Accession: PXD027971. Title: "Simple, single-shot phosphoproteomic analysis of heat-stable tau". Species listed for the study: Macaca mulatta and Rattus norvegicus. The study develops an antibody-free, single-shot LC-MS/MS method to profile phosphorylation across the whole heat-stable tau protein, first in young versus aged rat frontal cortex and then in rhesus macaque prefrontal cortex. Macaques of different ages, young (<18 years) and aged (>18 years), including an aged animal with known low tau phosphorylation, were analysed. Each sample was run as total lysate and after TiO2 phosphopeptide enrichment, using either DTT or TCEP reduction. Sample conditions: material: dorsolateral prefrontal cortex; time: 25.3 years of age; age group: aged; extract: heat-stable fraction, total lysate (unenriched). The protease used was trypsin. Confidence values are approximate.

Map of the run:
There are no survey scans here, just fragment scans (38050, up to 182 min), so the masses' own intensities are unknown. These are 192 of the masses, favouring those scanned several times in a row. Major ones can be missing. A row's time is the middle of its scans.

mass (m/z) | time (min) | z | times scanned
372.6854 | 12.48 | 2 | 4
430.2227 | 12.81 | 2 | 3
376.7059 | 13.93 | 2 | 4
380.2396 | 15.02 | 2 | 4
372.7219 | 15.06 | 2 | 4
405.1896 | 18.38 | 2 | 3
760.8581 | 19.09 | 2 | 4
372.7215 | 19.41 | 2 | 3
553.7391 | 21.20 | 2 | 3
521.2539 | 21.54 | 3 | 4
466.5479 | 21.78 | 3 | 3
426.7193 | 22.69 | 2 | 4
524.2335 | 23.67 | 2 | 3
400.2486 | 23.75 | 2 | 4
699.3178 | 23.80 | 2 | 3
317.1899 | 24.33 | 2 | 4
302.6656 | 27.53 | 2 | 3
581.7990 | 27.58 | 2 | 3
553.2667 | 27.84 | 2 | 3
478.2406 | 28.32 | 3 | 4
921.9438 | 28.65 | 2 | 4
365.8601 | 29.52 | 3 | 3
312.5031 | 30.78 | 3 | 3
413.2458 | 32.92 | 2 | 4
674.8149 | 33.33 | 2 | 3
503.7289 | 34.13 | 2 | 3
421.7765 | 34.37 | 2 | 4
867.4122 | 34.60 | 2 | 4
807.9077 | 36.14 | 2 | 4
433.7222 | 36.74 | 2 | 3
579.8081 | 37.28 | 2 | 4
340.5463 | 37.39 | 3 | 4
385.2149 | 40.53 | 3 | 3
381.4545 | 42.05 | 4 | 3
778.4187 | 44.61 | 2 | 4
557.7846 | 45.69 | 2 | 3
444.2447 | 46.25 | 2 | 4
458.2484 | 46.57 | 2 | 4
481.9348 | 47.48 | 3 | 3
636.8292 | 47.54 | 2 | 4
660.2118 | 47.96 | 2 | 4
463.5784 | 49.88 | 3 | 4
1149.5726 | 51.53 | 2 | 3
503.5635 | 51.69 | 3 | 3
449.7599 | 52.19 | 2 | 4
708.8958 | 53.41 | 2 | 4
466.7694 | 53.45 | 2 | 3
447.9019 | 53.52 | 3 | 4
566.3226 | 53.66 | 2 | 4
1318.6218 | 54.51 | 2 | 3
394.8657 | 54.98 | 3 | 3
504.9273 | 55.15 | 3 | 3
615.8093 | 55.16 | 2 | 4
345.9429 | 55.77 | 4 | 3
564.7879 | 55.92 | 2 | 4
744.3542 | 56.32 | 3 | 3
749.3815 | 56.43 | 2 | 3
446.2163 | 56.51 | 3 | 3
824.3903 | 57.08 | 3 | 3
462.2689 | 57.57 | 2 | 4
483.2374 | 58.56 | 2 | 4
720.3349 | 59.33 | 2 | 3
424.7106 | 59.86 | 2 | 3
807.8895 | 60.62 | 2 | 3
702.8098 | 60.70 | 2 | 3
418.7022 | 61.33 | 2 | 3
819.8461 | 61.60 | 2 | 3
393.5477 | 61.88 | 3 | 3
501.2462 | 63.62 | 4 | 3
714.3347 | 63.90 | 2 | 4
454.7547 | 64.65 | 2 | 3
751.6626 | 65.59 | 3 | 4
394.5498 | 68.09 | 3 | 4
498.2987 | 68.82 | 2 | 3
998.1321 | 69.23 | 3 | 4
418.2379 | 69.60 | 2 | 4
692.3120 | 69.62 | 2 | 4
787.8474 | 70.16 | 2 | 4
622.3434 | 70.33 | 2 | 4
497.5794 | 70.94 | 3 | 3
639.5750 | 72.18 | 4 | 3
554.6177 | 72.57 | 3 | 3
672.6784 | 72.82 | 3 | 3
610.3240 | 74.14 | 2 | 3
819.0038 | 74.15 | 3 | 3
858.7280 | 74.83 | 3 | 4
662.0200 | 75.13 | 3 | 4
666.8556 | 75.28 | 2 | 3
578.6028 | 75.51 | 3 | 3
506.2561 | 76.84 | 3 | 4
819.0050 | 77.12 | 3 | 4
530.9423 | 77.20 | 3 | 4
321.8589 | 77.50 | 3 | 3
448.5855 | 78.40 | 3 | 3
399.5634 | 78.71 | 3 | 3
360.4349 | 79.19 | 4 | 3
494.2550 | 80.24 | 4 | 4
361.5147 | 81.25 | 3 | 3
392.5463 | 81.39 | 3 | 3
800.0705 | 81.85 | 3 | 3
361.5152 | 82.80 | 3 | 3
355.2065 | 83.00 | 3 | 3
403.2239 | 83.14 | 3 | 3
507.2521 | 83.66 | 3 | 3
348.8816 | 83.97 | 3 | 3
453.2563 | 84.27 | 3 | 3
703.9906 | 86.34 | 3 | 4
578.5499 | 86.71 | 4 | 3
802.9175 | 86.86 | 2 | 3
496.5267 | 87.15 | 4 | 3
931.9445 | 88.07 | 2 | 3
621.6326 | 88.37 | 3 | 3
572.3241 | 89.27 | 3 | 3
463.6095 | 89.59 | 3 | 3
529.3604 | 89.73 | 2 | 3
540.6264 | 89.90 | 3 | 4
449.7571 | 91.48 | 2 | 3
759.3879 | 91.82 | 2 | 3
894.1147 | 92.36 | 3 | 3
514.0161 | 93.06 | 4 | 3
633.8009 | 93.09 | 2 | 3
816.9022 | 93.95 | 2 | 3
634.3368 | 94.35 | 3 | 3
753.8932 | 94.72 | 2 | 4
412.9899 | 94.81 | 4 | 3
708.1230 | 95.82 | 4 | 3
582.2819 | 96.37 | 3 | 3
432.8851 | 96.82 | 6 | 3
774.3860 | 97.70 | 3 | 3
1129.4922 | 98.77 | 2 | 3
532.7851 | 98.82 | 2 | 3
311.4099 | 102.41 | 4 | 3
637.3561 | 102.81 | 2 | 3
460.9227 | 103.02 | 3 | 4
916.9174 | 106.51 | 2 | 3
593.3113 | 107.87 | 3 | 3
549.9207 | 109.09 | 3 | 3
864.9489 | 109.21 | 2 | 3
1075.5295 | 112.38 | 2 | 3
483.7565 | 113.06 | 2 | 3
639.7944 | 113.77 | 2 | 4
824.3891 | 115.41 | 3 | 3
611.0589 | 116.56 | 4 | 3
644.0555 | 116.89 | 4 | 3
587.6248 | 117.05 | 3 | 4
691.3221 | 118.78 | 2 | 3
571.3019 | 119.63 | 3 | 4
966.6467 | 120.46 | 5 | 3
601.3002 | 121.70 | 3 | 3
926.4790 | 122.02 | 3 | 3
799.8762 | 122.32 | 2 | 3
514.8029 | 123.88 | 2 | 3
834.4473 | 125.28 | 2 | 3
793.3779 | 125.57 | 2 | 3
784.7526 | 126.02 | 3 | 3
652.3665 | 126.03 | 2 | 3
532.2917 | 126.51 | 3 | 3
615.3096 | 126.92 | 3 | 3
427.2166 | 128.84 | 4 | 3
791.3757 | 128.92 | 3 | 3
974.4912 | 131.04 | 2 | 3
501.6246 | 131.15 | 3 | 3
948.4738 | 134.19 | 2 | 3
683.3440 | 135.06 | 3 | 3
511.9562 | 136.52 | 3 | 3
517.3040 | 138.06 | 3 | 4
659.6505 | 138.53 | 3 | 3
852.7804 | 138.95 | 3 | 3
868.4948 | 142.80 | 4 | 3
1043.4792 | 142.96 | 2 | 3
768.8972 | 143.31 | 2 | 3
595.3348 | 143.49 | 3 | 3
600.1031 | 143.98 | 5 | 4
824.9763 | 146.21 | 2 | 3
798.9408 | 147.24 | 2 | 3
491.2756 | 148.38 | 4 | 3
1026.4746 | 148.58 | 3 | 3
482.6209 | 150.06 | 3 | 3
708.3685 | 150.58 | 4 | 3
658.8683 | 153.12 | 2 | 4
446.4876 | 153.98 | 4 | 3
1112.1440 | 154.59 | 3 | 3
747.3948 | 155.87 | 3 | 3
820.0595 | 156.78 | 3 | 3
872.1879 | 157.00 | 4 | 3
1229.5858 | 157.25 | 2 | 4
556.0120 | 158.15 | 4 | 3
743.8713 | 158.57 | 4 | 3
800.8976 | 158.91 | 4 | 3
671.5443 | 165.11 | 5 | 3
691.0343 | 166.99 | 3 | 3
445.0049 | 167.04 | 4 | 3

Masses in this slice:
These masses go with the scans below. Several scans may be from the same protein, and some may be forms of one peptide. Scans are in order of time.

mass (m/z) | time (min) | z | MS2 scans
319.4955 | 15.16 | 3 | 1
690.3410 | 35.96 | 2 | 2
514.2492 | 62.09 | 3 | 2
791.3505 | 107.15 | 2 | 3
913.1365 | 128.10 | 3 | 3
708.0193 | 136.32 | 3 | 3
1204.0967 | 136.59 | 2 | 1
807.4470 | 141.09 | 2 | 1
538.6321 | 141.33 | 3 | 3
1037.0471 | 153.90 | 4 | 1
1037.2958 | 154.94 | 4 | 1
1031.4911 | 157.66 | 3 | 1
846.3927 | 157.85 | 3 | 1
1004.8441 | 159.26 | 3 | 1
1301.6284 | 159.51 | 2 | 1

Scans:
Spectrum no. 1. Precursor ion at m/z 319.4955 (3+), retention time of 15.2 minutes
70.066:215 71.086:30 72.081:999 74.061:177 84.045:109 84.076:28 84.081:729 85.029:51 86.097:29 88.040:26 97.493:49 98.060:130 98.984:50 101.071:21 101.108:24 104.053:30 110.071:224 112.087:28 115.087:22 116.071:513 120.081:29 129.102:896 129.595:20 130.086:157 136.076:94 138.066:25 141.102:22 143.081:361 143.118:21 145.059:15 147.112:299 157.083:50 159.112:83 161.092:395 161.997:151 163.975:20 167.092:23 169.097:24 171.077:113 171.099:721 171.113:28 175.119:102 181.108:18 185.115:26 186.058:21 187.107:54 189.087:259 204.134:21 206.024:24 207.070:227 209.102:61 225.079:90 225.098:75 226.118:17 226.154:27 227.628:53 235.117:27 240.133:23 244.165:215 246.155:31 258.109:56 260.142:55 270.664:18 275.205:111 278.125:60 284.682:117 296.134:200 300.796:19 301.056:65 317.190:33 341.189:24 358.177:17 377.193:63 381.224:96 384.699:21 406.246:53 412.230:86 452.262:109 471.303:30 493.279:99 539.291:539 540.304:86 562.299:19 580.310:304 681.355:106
Peak identities: y1 +K at 147.112, y1++ at 74.061, y2 +K at 275.205, y3 +M at 406.246, y4 +S at 493.279, y5 +S at 580.310, y6 +T at 681.355, y6++ at 341.189, y7++ +S at 384.699, b2 +ST at 189.087, y1-H2O at 129.102, y1-NH3 at 130.086, y2-NH3++ at 129.595, y5-H2O at 562.299, b2-H2O at 171.077, b3-H2O at 258.109, a2 at 161.092, imm(K-NH3) at 84.081, imm(K) at 101.108, imm(M) at 104.053
Top candidate: STSTSSMKK
Confidence in the match: confident, 99%
Other possibilities: none found

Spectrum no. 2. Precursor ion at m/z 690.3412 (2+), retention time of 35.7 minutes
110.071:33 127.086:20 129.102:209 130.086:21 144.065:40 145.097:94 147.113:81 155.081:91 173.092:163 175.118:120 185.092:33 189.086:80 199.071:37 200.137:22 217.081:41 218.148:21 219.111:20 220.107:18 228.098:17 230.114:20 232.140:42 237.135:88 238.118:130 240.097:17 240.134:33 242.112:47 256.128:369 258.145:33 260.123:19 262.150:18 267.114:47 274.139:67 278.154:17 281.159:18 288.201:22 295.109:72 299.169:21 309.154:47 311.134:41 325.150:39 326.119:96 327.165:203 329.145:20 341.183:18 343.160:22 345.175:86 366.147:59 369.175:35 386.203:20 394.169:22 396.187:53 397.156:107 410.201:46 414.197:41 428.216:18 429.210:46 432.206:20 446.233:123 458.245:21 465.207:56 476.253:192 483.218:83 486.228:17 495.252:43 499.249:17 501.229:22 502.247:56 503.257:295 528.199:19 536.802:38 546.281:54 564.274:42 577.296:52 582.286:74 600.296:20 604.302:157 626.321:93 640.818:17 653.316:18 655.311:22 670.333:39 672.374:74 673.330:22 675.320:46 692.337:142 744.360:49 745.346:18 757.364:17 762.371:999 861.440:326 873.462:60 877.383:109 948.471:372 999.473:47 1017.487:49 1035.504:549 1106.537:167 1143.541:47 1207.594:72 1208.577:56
Peak identities: y1 +R at 175.118, y2 +S at 262.150, y4 +PS at 446.233, y5 +G at 503.257, y6 +T at 604.302, y8 +AS at 762.371, y9 +V at 861.440, y10 +S at 948.471, y11 +S at 1035.504, y12 +A at 1106.537, y13 +T at 1207.594, b2 +AT at 173.092, b3 +T at 274.139, b4 +A at 345.175, b5 +S at 432.206, y4-NH3 at 429.210, y5-NH3 at 486.228, y7-H2O at 673.330, y8-H2O at 744.360, y8-NH3 at 745.346, y11-H2O at 1017.487, b2-H2O at 155.081, b3-H2O at 256.128, b4-H2O at 327.165, b5-H2O at 414.197, b6-H2O at 501.229, b7-H2O at 600.296, a2 at 145.097, int(PS) at 185.092, int(ST) at 189.086, int(SVA-H2O) at 240.134, int(GPS) at 242.112, int(SVA) at 258.145, int(TAS) at 260.123, int(GPSS) at 329.145, int(STGP) at 343.160
Top candidate: ATTASSVASTGPSSR
Confidence in the match: confident, 99%
Other possibilities: none found

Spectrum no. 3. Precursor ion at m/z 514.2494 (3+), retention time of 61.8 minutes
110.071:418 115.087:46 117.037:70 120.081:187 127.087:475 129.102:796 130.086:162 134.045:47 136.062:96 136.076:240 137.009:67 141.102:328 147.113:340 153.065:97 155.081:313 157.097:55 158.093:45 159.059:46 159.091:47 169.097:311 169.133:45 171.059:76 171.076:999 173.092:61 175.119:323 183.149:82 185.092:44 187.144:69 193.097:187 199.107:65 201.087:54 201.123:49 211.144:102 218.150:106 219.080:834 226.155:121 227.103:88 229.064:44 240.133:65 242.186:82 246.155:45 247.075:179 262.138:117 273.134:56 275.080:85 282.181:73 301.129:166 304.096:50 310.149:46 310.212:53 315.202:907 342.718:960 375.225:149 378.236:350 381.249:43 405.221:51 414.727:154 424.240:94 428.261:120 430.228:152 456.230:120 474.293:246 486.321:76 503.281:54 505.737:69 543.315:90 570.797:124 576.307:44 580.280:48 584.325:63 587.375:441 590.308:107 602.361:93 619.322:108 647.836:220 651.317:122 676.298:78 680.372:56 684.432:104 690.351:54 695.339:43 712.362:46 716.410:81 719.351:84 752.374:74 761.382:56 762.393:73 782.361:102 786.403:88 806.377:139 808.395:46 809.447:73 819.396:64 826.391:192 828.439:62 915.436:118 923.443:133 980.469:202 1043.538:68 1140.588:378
Peak identities: y1 +K at 147.113, y2 +A at 218.150, y3 +P at 315.202, y4 +D at 430.228, y5 +I at 543.315, y7 +NE at 786.403, y8 +E at 915.436, y9 +K at 1043.538, y10 +P at 1140.588, y10++ at 570.797, y11++ +P at 619.322, y12++ +G at 647.836, b2 +DM at 247.075, b3 +G at 304.096, y1-H2O at 129.102, y1-NH3 at 130.086, y2-NH3 at 201.123, b2-H2O at 229.064, a2 at 219.080, int(PPKENE) at 695.339
Top candidate: DMGPPKENEIDPAK
Confidence in the match: confident, 99%
Other possibilities: none found

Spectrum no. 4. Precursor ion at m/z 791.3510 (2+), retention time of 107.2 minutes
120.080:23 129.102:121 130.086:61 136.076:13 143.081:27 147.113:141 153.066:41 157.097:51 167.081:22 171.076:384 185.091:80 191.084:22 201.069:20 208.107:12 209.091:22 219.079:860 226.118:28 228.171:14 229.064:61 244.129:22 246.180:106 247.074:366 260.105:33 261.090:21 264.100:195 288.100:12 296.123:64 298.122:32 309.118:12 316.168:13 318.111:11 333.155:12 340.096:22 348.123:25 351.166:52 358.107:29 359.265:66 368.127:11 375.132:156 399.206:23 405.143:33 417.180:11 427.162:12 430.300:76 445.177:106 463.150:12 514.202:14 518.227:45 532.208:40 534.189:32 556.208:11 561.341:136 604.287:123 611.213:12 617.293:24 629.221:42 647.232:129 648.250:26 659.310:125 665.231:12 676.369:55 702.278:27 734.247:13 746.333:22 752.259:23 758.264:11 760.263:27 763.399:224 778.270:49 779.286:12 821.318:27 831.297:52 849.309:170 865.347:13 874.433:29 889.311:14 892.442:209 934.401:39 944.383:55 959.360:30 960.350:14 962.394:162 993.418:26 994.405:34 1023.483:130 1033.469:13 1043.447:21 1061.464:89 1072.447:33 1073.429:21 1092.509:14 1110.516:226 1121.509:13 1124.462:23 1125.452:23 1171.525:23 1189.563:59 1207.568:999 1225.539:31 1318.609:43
Peak identities: y1 +K at 147.113, y2 +V at 246.180, y3 +L at 359.265, y4 +A at 430.300, y5 +M at 561.341, y6 +D at 676.369, y7 +S at 763.399, y8 +E at 892.442, y9 +M at 1023.483, y10 +S at 1110.516, y11 +P at 1207.568, y11++ at 604.287, b2 +DM at 247.074, b3 +Q at 375.132, y1-H2O at 129.102, y1-NH3 at 130.086, y2-H2O at 228.171, y8-H2O at 874.433, y10-H2O at 1092.509, y11-H2O at 1189.563, y12-NH3 at 1318.609, y12-H2O++ at 659.310, b2-H2O at 229.064, b3-NH3 at 358.107, b8-NH3 at 889.311, a2 at 219.079, int(PS-CO) at 157.097, int(PS-H2O) at 167.081, int(PS) at 185.091, int(QP) at 226.118, int(MQ) at 260.105, int(ME) at 261.090, int(MAL) at 316.168, int(DMA) at 318.111, int(SME) at 348.123, int(SDMA) at 405.143, int(PSME) at 445.177, int(MESD) at 463.150, int(PSMES) at 532.208, int(PSMESD) at 647.232
Top candidate: DMQPSMESDMALVK
Confidence in the match: confident, 99%
Other possibilities: none found

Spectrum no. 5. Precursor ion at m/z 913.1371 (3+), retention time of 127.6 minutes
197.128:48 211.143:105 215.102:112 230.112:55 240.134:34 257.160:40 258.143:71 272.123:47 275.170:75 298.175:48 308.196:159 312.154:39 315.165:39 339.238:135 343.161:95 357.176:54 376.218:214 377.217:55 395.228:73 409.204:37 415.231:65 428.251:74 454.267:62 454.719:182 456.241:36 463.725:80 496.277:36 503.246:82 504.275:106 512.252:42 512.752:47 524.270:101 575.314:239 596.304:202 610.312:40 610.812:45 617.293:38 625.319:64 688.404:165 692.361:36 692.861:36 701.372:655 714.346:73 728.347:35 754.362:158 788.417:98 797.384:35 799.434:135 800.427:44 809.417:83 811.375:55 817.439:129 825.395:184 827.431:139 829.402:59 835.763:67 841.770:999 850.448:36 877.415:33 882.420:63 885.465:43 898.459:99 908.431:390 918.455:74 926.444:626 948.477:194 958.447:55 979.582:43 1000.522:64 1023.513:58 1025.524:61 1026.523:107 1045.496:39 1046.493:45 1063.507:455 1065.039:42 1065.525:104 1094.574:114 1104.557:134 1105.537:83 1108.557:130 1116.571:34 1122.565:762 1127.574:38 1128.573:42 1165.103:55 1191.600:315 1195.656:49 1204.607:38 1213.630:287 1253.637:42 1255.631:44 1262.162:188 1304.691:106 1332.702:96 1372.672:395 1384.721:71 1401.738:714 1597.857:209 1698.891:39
Peak identities: y2 +QK at 275.170, y3 +T at 376.218, y4 +Q at 504.275, y5 +A at 575.314, y6 +I at 688.404, y7 +E at 817.439, y8 +M at 948.477, y9 +D at 1063.507, y10 +K at 1191.600, y10++ at 596.304, y11 +I at 1304.691, y12 +P at 1401.738, y12++ at 701.372, y14 +PV at 1597.857, y14++ at 799.434, y15 +T at 1698.891, y16++ +A at 885.465, y18++ +TE at 1000.522, y19++ +E at 1065.039, y20++ +S at 1108.557, y21++ +L at 1165.103, y22++ +P at 1213.630, y22+++ at 809.417, y23++ +P at 1262.162, y23+++ at 841.770, b2 +DV at 215.102, b3 +P at 312.154, b4 +P at 409.204, y2-H2O at 257.160, y2-NH3 at 258.143, y9-H2O at 1045.496, y12-NH3 at 1384.721, y12-H2O++ at 692.361, y12-NH3++ at 692.861, y22-H2O++ at 1204.607, y23-NH3++ at 1253.637, int(VP) at 197.128, int(PL) at 211.143, int(QT) at 230.112, int(PLS) at 298.175, int(PPL) at 308.196, int(PIK) at 339.238, int(PPLS) at 395.228, int(PIKD) at 454.267, int(PPLSE) at 524.270, int(PPLSET) at 625.319, int(PIKDME) at 714.346, y9-H2O iso1 at 1046.493
Top candidate: DVPPLSETEATPVPIKDMEIAQTQK
Confidence in the match: confident, 99%
Other possibilities: none found

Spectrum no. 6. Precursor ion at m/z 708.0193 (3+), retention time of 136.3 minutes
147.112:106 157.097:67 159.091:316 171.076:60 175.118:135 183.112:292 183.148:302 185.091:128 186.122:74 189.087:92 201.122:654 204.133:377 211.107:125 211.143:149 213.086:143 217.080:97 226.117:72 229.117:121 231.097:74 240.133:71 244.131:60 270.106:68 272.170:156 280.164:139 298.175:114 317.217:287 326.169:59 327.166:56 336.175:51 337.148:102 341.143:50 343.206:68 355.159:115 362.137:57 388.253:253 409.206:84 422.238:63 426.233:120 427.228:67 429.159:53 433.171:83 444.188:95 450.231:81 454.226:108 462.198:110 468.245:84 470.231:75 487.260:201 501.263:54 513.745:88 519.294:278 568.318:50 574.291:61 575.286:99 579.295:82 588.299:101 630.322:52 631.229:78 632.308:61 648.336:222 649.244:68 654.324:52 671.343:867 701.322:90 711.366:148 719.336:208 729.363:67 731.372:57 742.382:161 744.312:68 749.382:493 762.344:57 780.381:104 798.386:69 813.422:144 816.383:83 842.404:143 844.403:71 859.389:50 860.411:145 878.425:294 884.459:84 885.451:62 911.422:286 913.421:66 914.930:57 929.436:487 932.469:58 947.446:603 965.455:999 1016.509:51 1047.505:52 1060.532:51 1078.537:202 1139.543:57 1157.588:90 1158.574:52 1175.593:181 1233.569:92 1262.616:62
Peak identities: y1 +K at 147.112, y2 +G at 204.133, y3 +L at 317.217, y4 +A at 388.253, y5 +M at 519.294, y6 +E at 648.336, y7 +T at 749.382, y8 +E at 878.425, y9 +S at 965.455, y10 +L at 1078.537, y11 +P at 1175.593, y11++ at 588.299, y12 +S at 1262.616, b2 +EV at 229.117, b8 at 860.411, b9 +S at 947.446, b11 +PL at 1157.588, b11++ at 579.295, y2-H2O at 186.122, y6-H2O at 630.322, y7-H2O at 731.372, y10-H2O at 1060.532, y11-NH3 at 1158.574, b2-H2O at 211.107, b4-H2O at 355.159, b5-H2O at 468.245, b7-H2O at 711.366, b8-H2O at 842.404, b9-H2O at 929.436, b10-H2O++ at 513.745, b16-NH3++ at 859.389, a2 at 201.122, int(VG) at 157.097, int(PL-CO) at 183.148, int(SP) at 185.091, int(SE-CO) at 189.087, int(PL) at 211.143, int(ET-H2O) at 213.086, int(SE) at 217.080, int(ET) at 231.097, int(SPL-H2O) at 280.164, int(SPL) at 298.175, int(TEM) at 362.137, int(TEMA) at 433.171, int(KDMS) at 462.198
Top candidate: EVGSLKDMSPLSETEMALGK
Confidence in the match: confident, 99%
Other possibilities: none found

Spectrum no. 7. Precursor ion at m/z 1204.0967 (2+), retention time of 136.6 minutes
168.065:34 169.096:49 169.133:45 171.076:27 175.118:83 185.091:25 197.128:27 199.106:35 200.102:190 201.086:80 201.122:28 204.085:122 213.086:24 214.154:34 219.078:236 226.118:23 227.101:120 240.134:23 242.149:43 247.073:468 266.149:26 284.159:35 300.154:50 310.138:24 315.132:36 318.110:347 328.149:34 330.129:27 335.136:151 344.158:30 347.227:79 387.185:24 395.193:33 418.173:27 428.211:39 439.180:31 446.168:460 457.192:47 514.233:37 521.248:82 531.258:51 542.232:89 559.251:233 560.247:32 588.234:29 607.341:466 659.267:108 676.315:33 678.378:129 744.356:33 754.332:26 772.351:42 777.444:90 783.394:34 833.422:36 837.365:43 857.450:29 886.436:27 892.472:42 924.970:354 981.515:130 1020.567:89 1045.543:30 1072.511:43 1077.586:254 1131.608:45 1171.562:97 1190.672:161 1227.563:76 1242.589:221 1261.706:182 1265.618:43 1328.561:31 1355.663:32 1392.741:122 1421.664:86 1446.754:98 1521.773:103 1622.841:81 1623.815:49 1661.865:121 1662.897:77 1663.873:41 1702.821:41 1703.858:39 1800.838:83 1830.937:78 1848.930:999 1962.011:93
Peak identities: y3 +TVK at 347.227, y5 +PY at 607.341, y6 +A at 678.378, y7 +V at 777.444, y8 +D at 892.472, y9 +K at 1020.567, y10 +G at 1077.586, y11 +L at 1190.672, y12 +A at 1261.706, y13 +M at 1392.741, y15 +TE at 1622.841, y17 +PE at 1848.930, y17++ at 924.970, y18 +L at 1962.011, y18++ at 981.515, y19++ +Q at 1045.543, b2 +DM at 247.073, b3 +A at 318.110, b4 +Q at 446.168, b5 +L at 559.251, b17 at 1800.838, a2 at 219.078, a4 at 418.173, a5 at 531.258, int(AP) at 169.096, int(PE-CO) at 199.106, int(AQ) at 200.102, int(TV) at 201.122, int(QL-CO) at 214.154, int(PE) at 227.101, int(QL) at 242.149, int(PET-H2O) at 310.138, int(PET) at 328.149, int(PETE) at 457.192, int(PETEM) at 588.234, int(PETEMA) at 659.267
Top candidate: DMAQLPETEMALGKDVAPYTVK
Confidence in the match: confident, 99%
Other possibilities: none found

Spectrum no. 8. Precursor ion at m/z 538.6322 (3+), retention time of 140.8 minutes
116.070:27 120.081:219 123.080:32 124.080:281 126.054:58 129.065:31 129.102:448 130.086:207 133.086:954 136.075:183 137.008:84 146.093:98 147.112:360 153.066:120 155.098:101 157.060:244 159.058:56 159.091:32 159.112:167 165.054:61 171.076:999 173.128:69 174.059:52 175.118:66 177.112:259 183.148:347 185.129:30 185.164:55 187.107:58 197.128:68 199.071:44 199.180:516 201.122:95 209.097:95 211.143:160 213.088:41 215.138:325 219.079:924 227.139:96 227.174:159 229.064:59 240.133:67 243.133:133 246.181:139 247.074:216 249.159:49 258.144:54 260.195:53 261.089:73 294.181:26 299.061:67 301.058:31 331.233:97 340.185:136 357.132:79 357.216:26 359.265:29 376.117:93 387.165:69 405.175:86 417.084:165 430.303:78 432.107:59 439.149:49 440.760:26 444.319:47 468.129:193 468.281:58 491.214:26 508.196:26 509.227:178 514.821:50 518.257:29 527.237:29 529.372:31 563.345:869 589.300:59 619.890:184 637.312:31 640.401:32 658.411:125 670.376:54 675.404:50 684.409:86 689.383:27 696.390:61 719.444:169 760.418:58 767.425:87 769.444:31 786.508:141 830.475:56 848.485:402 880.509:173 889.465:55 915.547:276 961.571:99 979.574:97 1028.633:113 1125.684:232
Peak identities: y1 +K at 147.112, y2 +V at 246.181, y3 +L at 359.265, y4 +A at 430.303, y5 +V at 529.372, y6 +E at 658.411, y7 +K at 786.508, y8 +E at 915.547, y9 +I at 1028.633, y9++ at 514.821, y10 +P at 1125.684, y10++ at 563.345, y11++ +L at 619.890, y12++ +E at 684.409, b2 +DM at 247.074, b3 +E at 376.117, y1-H2O at 129.102, y1-NH3 at 130.086, y6-H2O at 640.401, y12-H2O++ at 675.404, b2-H2O at 229.064, a2 at 219.079, int(ELP) at 340.185, int(PIEK) at 468.281, int(PIEKEV) at 696.390
Top candidate: DMELPIEKEVALVK
Confidence in the match: confident, 99%
Other possibilities: none found

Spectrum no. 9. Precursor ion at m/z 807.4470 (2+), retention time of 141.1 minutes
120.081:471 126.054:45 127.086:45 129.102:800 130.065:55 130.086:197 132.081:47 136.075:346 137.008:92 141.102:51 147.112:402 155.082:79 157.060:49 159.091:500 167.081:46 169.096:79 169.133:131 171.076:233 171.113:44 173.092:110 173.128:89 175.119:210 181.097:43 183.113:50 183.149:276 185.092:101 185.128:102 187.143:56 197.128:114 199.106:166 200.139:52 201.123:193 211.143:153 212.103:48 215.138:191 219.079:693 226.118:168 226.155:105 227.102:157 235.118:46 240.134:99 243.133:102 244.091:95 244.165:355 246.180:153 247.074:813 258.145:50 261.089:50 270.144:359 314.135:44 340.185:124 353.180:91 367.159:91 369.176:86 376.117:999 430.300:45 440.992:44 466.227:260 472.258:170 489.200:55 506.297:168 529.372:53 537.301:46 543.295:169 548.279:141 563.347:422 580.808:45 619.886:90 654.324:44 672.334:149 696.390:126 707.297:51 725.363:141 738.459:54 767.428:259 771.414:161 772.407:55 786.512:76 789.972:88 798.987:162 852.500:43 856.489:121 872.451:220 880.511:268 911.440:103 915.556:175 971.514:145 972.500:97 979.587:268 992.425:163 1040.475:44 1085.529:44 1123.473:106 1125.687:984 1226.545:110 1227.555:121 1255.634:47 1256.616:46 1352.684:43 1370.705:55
Same neutral mass as scan 8, at another charge and at about the same time. Shared peaks include scan 8's y2, y4, y5, y7, y8, y10, y10++ and y11++.
Peak identities: y1 +K at 147.112, y2 +V at 246.180, y4 +AL at 430.300, y5 +V at 529.372, y7 +KE at 786.512, y8 +E at 915.556, y10 +PI at 1125.687, y10++ at 563.347, y11++ +L at 619.886, b2 +DM at 247.074, b3 +E at 376.117, b4 +L at 489.200, b9 at 1085.529, b11 +VA at 1255.634, y1-H2O at 129.102, y1-NH3 at 130.086, a2 at 219.079, int(ELP) at 340.185, int(PIEKEV) at 696.390
Top candidate: DMELPIEKEVALVK
Confidence in the match: confident, 99%
Other possibilities: none found

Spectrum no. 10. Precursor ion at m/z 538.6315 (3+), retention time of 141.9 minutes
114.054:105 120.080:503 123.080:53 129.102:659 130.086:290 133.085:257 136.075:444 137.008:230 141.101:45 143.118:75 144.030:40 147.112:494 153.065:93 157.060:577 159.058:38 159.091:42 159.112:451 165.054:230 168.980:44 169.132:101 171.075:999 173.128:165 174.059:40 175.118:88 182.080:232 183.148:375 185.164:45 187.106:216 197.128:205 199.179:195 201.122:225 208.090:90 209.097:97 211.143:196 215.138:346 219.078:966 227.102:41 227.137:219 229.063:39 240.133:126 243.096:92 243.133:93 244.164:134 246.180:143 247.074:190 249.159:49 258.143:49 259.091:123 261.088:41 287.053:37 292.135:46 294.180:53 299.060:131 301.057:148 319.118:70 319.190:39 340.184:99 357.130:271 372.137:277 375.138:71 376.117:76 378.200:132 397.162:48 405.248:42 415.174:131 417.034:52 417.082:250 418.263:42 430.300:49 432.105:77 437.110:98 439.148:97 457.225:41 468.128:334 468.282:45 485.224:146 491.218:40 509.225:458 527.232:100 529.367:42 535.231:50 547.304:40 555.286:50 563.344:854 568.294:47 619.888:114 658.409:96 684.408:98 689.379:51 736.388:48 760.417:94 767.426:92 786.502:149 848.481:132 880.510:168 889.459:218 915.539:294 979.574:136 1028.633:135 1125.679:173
Same precursor as scan 8. The peaks in common include that scan's y6, y7, y8, y9, y10, y10++, y11++ and y12++.
Peak identities: y1 +K at 147.112, y2 +V at 246.180, y4 +AL at 430.300, y5 +V at 529.367, y6 +E at 658.409, y7 +K at 786.502, y8 +E at 915.539, y9 +I at 1028.633, y10 +P at 1125.679, y10++ at 563.344, y11++ +L at 619.888, y12++ +E at 684.408, b2 +DM at 247.074, b3 +E at 376.117, y1-H2O at 129.102, y1-NH3 at 130.086, b2-H2O at 229.063, a2 at 219.078, int(ELP) at 340.184, int(PIEK) at 468.282
Top candidate: DMELPIEKEVALVK
Confidence in the match: confident, 99%
Other possibilities: none found

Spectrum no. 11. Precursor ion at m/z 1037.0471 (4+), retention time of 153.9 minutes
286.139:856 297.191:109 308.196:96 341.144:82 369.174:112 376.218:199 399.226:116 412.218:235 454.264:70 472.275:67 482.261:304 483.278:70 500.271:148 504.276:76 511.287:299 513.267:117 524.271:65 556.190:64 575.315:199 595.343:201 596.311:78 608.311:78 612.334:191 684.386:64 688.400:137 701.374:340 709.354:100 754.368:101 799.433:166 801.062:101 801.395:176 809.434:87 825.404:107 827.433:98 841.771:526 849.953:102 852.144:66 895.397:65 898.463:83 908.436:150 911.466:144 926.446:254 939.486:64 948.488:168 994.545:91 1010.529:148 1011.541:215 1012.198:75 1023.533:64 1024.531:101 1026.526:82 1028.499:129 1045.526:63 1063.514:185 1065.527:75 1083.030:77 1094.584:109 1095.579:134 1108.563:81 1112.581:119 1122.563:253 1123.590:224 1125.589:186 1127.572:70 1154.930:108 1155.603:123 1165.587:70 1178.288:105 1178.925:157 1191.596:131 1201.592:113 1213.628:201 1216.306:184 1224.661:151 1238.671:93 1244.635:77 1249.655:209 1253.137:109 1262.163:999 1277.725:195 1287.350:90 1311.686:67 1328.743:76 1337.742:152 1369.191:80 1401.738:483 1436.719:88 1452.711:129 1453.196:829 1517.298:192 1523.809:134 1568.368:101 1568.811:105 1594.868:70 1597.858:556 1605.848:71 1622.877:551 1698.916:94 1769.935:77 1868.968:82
Relative to scan 5, this peptide measures about 1407.77 Da heavier. The peaks in common include scan 5's y14, y14++, y15, y20++, y22++, y22+++, y23++ and y23+++. Shifted by that mass: that scan's b2 to 1622.877 (b16 here).
Peak identities: y3 +TQK at 376.218, y4 +Q at 504.276, y5 +A at 575.315, y6 +I at 688.400, y8 +ME at 948.488, y9 +D at 1063.514, y10 +K at 1191.596, y10++ at 596.311, y12 +PI at 1401.738, y12++ at 701.374, y14 +PV at 1597.858, y14++ at 799.433, y15 +T at 1698.916, y15++ at 849.953, y16 +A at 1769.935, y20++ at 1108.563, y22++ +PL at 1213.628, y22+++ at 809.434, y23++ +P at 1262.163, y23+++ at 841.771, y24++ +V at 1311.686, y25++ +D at 1369.191, y28++ +PAK at 1517.298, y33+++ at 1178.288, y35+++ +TL at 1249.655, y36+++ +L at 1287.350, b3 +DGI at 286.139, b4 +L at 399.226, b5 +T at 500.271, b7 +LA at 684.386, b10 +NNV at 1011.541, b11 +T at 1112.581, b15 at 1523.809, b16 +V at 1622.877, y23-H2O++ at 1253.137, b5-H2O at 482.261, b6-H2O at 595.343, b11-H2O at 1094.584, b11-NH3 at 1095.579, b16-NH3 at 1605.848, a5 at 472.275, int(PAK) at 297.191, int(PPL) at 308.196, int(NVTP) at 412.218, int(PIKD) at 454.264, int(PAKDV) at 511.287, int(PPLSE) at 524.271
Top candidate: DGILTLANNVTPAKDVPPLSETEATPVPIKDMEIAQTQK
Confidence in the match: confident, 99%
Other possibilities: none found

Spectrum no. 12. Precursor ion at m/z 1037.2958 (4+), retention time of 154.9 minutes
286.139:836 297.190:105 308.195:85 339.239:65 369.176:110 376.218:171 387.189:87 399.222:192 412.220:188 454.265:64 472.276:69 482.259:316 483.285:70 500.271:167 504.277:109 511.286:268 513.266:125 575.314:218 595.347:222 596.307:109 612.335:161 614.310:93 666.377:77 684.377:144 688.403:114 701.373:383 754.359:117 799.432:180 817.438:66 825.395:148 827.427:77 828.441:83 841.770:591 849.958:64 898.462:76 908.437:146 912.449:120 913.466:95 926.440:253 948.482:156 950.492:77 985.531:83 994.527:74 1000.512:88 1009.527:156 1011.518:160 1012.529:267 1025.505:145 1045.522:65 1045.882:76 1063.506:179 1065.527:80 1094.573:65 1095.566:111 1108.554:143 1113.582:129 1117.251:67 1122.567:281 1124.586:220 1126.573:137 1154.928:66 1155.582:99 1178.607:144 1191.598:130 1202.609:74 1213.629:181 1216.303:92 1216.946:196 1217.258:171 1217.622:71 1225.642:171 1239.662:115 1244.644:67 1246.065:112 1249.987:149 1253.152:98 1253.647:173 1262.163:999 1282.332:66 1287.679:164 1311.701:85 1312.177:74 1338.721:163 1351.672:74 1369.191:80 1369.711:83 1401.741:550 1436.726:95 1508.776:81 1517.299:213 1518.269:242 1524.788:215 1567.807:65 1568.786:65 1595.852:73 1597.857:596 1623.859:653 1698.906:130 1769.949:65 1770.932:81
Compared with scan 11, this peptide measures about 0.99 Da heavier. The peaks in common include scan 11's y16, y20++, y22++, y23++, y23+++, y24++, y25++ and y28++. Moved by the same mass, divided by the ion's charge: that scan's b10 to 1012.529, b11 to 1113.582, b15 to 1524.788, b16 to 1623.859, y33+++ to 1178.607.
Peak identities: y3 +TQK at 376.218, y4 +Q at 504.277, y5 +A at 575.314, y6 +I at 688.403, y7 +E at 817.438, y8 +M at 948.482, y9 +D at 1063.506, y10 +K at 1191.598, y10++ at 596.307, y12 +PI at 1401.741, y12++ at 701.373, y14 +PV at 1597.857, y14++ at 799.432, y15 +T at 1698.906, y15++ at 849.958, y16 +A at 1769.949, y18++ +TE at 1000.512, y20++ +SE at 1108.554, y22++ +PL at 1213.629, y23++ +P at 1262.163, y23+++ at 841.770, y24++ +V at 1311.701, y25++ +D at 1369.191, y28++ +PAK at 1517.299, y29++ +T at 1567.807, y32+++ +NN[+0.9840]V at 1154.928, y33+++ +A at 1178.607, y34+++ +L at 1216.303, y35+++ +T at 1249.987, y36+++ +L at 1287.679, b3 +DGI at 286.139, b4 +L at 399.222, b5 +T at 500.271, b9 at 913.466, b10 +V at 1012.529, b11 +T at 1113.582, b15 at 1524.788, b16 +V at 1623.859, b22++ at 1124.586, y23-H2O++ at 1253.152, y23-NH3++ at 1253.647, y28-NH3++ at 1508.776, b5-H2O at 482.259, b6-H2O at 595.347, b7-H2O at 666.377, b10-H2O at 994.527, b11-H2O at 1095.566, a5 at 472.276, a16 at 1595.852, int(PAK) at 297.190, int(PPL) at 308.195, int(PIK) at 339.239, int(PAKD) at 412.220, int(PIKD) at 454.265, int(PAKDV) at 511.286
Top candidate: DGILTLANN[+0.9840]VTPAKDVPPLSETEATPVPIKDMEIAQTQK
Confidence in the match: fairly confident, 90%
Other possibilities: DGILTLAN[+0.9840]NVTPAKDVPPLSETEATPVPIKDMEIAQTQK - doubtful, 10%
Positional isomers that this scan does not fully resolve.

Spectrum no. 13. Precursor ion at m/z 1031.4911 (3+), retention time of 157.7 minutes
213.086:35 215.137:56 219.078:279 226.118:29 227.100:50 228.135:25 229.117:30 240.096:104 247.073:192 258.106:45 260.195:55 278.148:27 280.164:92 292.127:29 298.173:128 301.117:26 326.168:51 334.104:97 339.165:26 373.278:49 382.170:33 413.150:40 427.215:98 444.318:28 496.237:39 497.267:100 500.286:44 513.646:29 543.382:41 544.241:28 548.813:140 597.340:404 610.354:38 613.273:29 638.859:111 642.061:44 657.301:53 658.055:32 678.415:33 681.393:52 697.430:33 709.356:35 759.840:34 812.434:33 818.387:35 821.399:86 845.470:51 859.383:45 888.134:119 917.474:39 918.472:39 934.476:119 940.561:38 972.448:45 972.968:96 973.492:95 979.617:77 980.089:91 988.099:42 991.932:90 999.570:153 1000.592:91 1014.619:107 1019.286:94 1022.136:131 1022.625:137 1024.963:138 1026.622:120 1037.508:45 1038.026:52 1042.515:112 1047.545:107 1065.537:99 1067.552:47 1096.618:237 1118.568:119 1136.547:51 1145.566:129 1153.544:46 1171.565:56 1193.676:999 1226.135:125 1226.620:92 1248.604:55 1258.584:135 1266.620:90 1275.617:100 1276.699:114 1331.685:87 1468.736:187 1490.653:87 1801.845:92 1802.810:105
Peak identities: y2 +IK at 260.195, y3 +L at 373.278, y4 +A at 444.318, y5 +V at 543.382, y9 at 999.570, y9++ at 500.286, y10 +P at 1096.618, y10++ at 548.813, y11 +P at 1193.676, y11++ at 597.340, b2 +DM at 247.073, b3 +S at 334.104, b5 +PL at 544.241, y12-H3PO4 at 1276.699, y12-H3PO4++ at 638.859, y16-H3PO4++ at 845.470, y23-H3PO4++ at 1226.135, y23-NH3++ at 1266.620, b4-H2O at 413.150, b17-H3PO4 at 1801.845, a2 at 219.078, int(PE) at 227.100, int(DL) at 229.117, int(SPL-H2O) at 280.164, int(SPL) at 298.173, int(PLSE) at 427.215, int(PLSETE) at 657.301
Top candidate: DMSPLSETEMALGKDLT[+79.9663]PPPETEVALIK
Confidence in the match: fairly confident, 90%
Other possibilities: none found

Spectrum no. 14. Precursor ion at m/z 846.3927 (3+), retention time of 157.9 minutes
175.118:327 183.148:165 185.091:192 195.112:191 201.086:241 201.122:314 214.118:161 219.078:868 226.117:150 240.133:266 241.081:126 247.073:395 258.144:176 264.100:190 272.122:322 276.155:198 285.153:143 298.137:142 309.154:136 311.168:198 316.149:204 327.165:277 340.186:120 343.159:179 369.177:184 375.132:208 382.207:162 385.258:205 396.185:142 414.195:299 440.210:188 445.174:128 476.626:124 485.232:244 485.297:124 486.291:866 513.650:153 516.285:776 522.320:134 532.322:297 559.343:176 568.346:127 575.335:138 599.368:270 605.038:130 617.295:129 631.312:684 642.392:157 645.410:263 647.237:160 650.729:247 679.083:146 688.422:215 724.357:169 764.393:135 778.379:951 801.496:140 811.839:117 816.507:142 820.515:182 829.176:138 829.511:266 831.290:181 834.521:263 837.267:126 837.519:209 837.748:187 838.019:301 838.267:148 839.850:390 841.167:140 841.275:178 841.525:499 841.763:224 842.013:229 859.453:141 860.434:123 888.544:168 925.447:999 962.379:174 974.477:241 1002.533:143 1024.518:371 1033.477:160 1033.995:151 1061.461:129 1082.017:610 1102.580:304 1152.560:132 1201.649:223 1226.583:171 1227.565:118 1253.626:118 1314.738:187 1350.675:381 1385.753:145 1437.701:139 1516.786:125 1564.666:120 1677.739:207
Against scan 4, the neutral mass is about 955.47 Da heavier. The peaks in common include that scan's b2 and b3. Moved by the same mass: that scan's y1 to 1102.580 (y9 here), y2 to 1201.649 (y10 here), y3 to 1314.738 (y11 here), y4 to 1385.753 (y12 here), y5 to 1516.786 (y13 here).
Peak identities: y2 +EK at 276.155, y4 +PI at 486.291, y5 +L at 599.368, y7 +ME at 859.453, y8 +D at 974.477, y9 +K at 1102.580, y10 +V at 1201.649, y11 +L at 1314.738, y12 +A at 1385.753, y13 +M at 1516.786, y18++ at 1033.477, y19++ +P at 1082.017, b2 +DM at 247.073, b3 +Q at 375.132, b15++ at 839.850, y2-H2O at 258.144, a2 at 219.078, int(ELP) at 340.186, int(PSME) at 445.174
Top candidate: DMQPSMESDMALVKDMELPIEK
Confidence in the match: confident, 99%
Other possibilities: none found

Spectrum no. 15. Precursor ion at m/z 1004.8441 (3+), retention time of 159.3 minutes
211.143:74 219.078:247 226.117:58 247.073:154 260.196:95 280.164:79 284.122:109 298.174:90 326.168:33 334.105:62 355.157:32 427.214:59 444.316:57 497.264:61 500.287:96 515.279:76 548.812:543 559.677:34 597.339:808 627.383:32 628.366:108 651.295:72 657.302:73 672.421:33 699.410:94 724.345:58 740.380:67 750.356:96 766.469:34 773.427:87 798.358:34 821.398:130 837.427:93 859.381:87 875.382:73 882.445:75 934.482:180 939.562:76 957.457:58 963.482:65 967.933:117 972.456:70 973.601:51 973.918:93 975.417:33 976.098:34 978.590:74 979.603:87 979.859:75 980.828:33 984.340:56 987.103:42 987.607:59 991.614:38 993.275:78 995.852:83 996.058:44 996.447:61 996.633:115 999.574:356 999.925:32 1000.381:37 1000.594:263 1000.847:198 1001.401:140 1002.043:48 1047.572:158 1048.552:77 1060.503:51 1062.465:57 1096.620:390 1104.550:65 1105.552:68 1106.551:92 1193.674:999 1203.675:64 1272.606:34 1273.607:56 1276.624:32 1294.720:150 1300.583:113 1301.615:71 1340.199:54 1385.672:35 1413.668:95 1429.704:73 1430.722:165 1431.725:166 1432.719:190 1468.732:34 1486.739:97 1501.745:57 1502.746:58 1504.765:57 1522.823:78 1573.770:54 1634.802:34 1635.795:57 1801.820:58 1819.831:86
Compared with scan 13, this peptide measures about 79.94 Da lighter. Shared peaks include that scan's y2, y4, y9, y9++, y10, y10++, y11 and y11++.
Peak identities: y2 +IK at 260.196, y4 +AL at 444.316, y6 +EV at 672.421, y9 +PET at 999.574, y9++ at 500.287, y10 +P at 1096.620, y10++ at 548.812, y11 +P at 1193.674, y11++ at 597.339, y12 +T at 1294.720, y14 +DL at 1522.823, y25++ at 1340.199, b2 +DM at 247.073, b3 +S at 334.105, b17 at 1819.831, b17-H2O at 1801.820, a2 at 219.078, int(PL) at 211.143, int(SPL-H2O) at 280.164, int(SPL) at 298.174, int(PLSE) at 427.214, int(PPPETE) at 651.295, int(PLSETE) at 657.302
Top candidate: DMSPLSETEMALGKDLTPPPETEVALIK
Confidence in the match: fairly confident, 90%
Other possibilities: none found

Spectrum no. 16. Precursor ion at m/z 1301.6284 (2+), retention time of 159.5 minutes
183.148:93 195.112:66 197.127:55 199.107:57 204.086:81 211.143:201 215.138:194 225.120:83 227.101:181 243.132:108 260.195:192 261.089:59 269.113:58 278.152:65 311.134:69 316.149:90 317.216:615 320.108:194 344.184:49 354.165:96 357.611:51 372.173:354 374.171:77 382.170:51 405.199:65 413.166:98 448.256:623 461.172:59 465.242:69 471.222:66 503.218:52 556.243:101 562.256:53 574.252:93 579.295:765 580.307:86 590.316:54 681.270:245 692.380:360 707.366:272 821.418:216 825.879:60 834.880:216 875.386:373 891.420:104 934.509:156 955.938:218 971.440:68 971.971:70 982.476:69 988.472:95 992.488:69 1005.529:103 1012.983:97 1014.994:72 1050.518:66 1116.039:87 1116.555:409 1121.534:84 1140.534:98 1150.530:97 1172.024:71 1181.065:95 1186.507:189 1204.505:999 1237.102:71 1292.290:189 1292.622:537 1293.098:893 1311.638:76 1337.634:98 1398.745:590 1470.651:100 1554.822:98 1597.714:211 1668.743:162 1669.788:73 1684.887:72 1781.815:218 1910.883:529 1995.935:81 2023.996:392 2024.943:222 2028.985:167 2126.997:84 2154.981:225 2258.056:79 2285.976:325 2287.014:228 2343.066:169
Peak identities: y2 +LK at 260.195, y3 +G at 317.216, y4 +M at 448.256, y5 +M at 579.295, y6 +I at 692.380, y7 +E at 821.418, y8 +L at 934.509, y9 +A at 1005.529, y13 at 1398.745, y14 +R at 1554.822, y18 at 2028.985, y18++ at 1014.994, y19++ +A at 1050.518, y20++ +M at 1116.039, y22++ +IE at 1237.102, b2 +EI at 243.132, b3 +E at 372.173, b4 +M at 503.218, b5 +A at 574.252, b10 at 1204.505, b14 at 1597.714, b15 +A at 1668.743, b15++ at 834.880, b16 +L at 1781.815, b16++ at 891.420, b17 +E at 1910.883, b17++ at 955.938, b19 +IM at 2154.981, b21 +MG at 2343.066, b21++ at 1172.024, y10-NH3 at 1116.555, b2-H2O at 225.120, b3-H2O at 354.165, b5-H2O at 556.243, b10-H2O at 1186.507, b15-H2O++ at 825.879, a2 at 215.138, a3 at 344.184, a19 at 2126.997, p-H2O++ at 1292.622, p-NH3++ at 1293.098, int(PP) at 195.112, int(EM) at 261.089, int(MMG) at 320.108, int(IEM) at 374.171, int(PPAQA) at 465.242
Top candidate: EIEMASEEERPPAQALEIMMGLK
Confidence in the match: confident, 99%
Other possibilities: none found

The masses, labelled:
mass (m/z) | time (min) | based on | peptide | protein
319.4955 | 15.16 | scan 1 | STSTSSMKK | MAP4
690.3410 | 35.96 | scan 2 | ATTASSVASTGPSSR | MAP4
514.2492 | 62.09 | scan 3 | DMGPPKENEIDPAK | MAP4
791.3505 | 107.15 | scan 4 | DMQPSMESDMALVK | MAP4
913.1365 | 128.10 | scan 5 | DVPPLSETEATPVPIKDMEIAQTQK | MAP4
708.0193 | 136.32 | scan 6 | EVGSLKDMSPLSETEMALGK | MAP4
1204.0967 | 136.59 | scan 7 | DMAQLPETEMALGKDVAPYTVK | MAP4
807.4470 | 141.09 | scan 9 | DMELPIEKEVALVK | MAP4
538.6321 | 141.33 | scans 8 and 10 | DMELPIEKEVALVK | MAP4
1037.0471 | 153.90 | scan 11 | DGILTLANNVTPAKDVPPLSETEATPVPIKDMEIAQTQK | MAP4
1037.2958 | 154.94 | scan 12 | DGILTLANN[+0.9840]VTPAKDVPPLSETEATPVPIKDMEIAQTQK (site uncertain) | MAP4
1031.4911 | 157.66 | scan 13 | DMSPLSETEMALGKDLT[+79.9663]PPPETEVALIK | MAP4
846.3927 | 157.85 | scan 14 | DMQPSMESDMALVKDMELPIEK | MAP4
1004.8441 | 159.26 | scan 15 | DMSPLSETEMALGKDLTPPPETEVALIK | MAP4
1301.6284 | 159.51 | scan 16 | EIEMASEEERPPAQALEIMMGLK | MAP4

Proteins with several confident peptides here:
- Scans 1, 2, 3, 4, 5, 6, 7, 8, 9, 10, 11, 12, 13, 14, 15 and 16: 12 peptides of Microtubule-associated protein (MAP4, F7BEU8). These scans cover residues 233-255, 300-327, 378-391, 460-515, 544-582, 1938-1952 and 1991-1999 of its 2279 residues.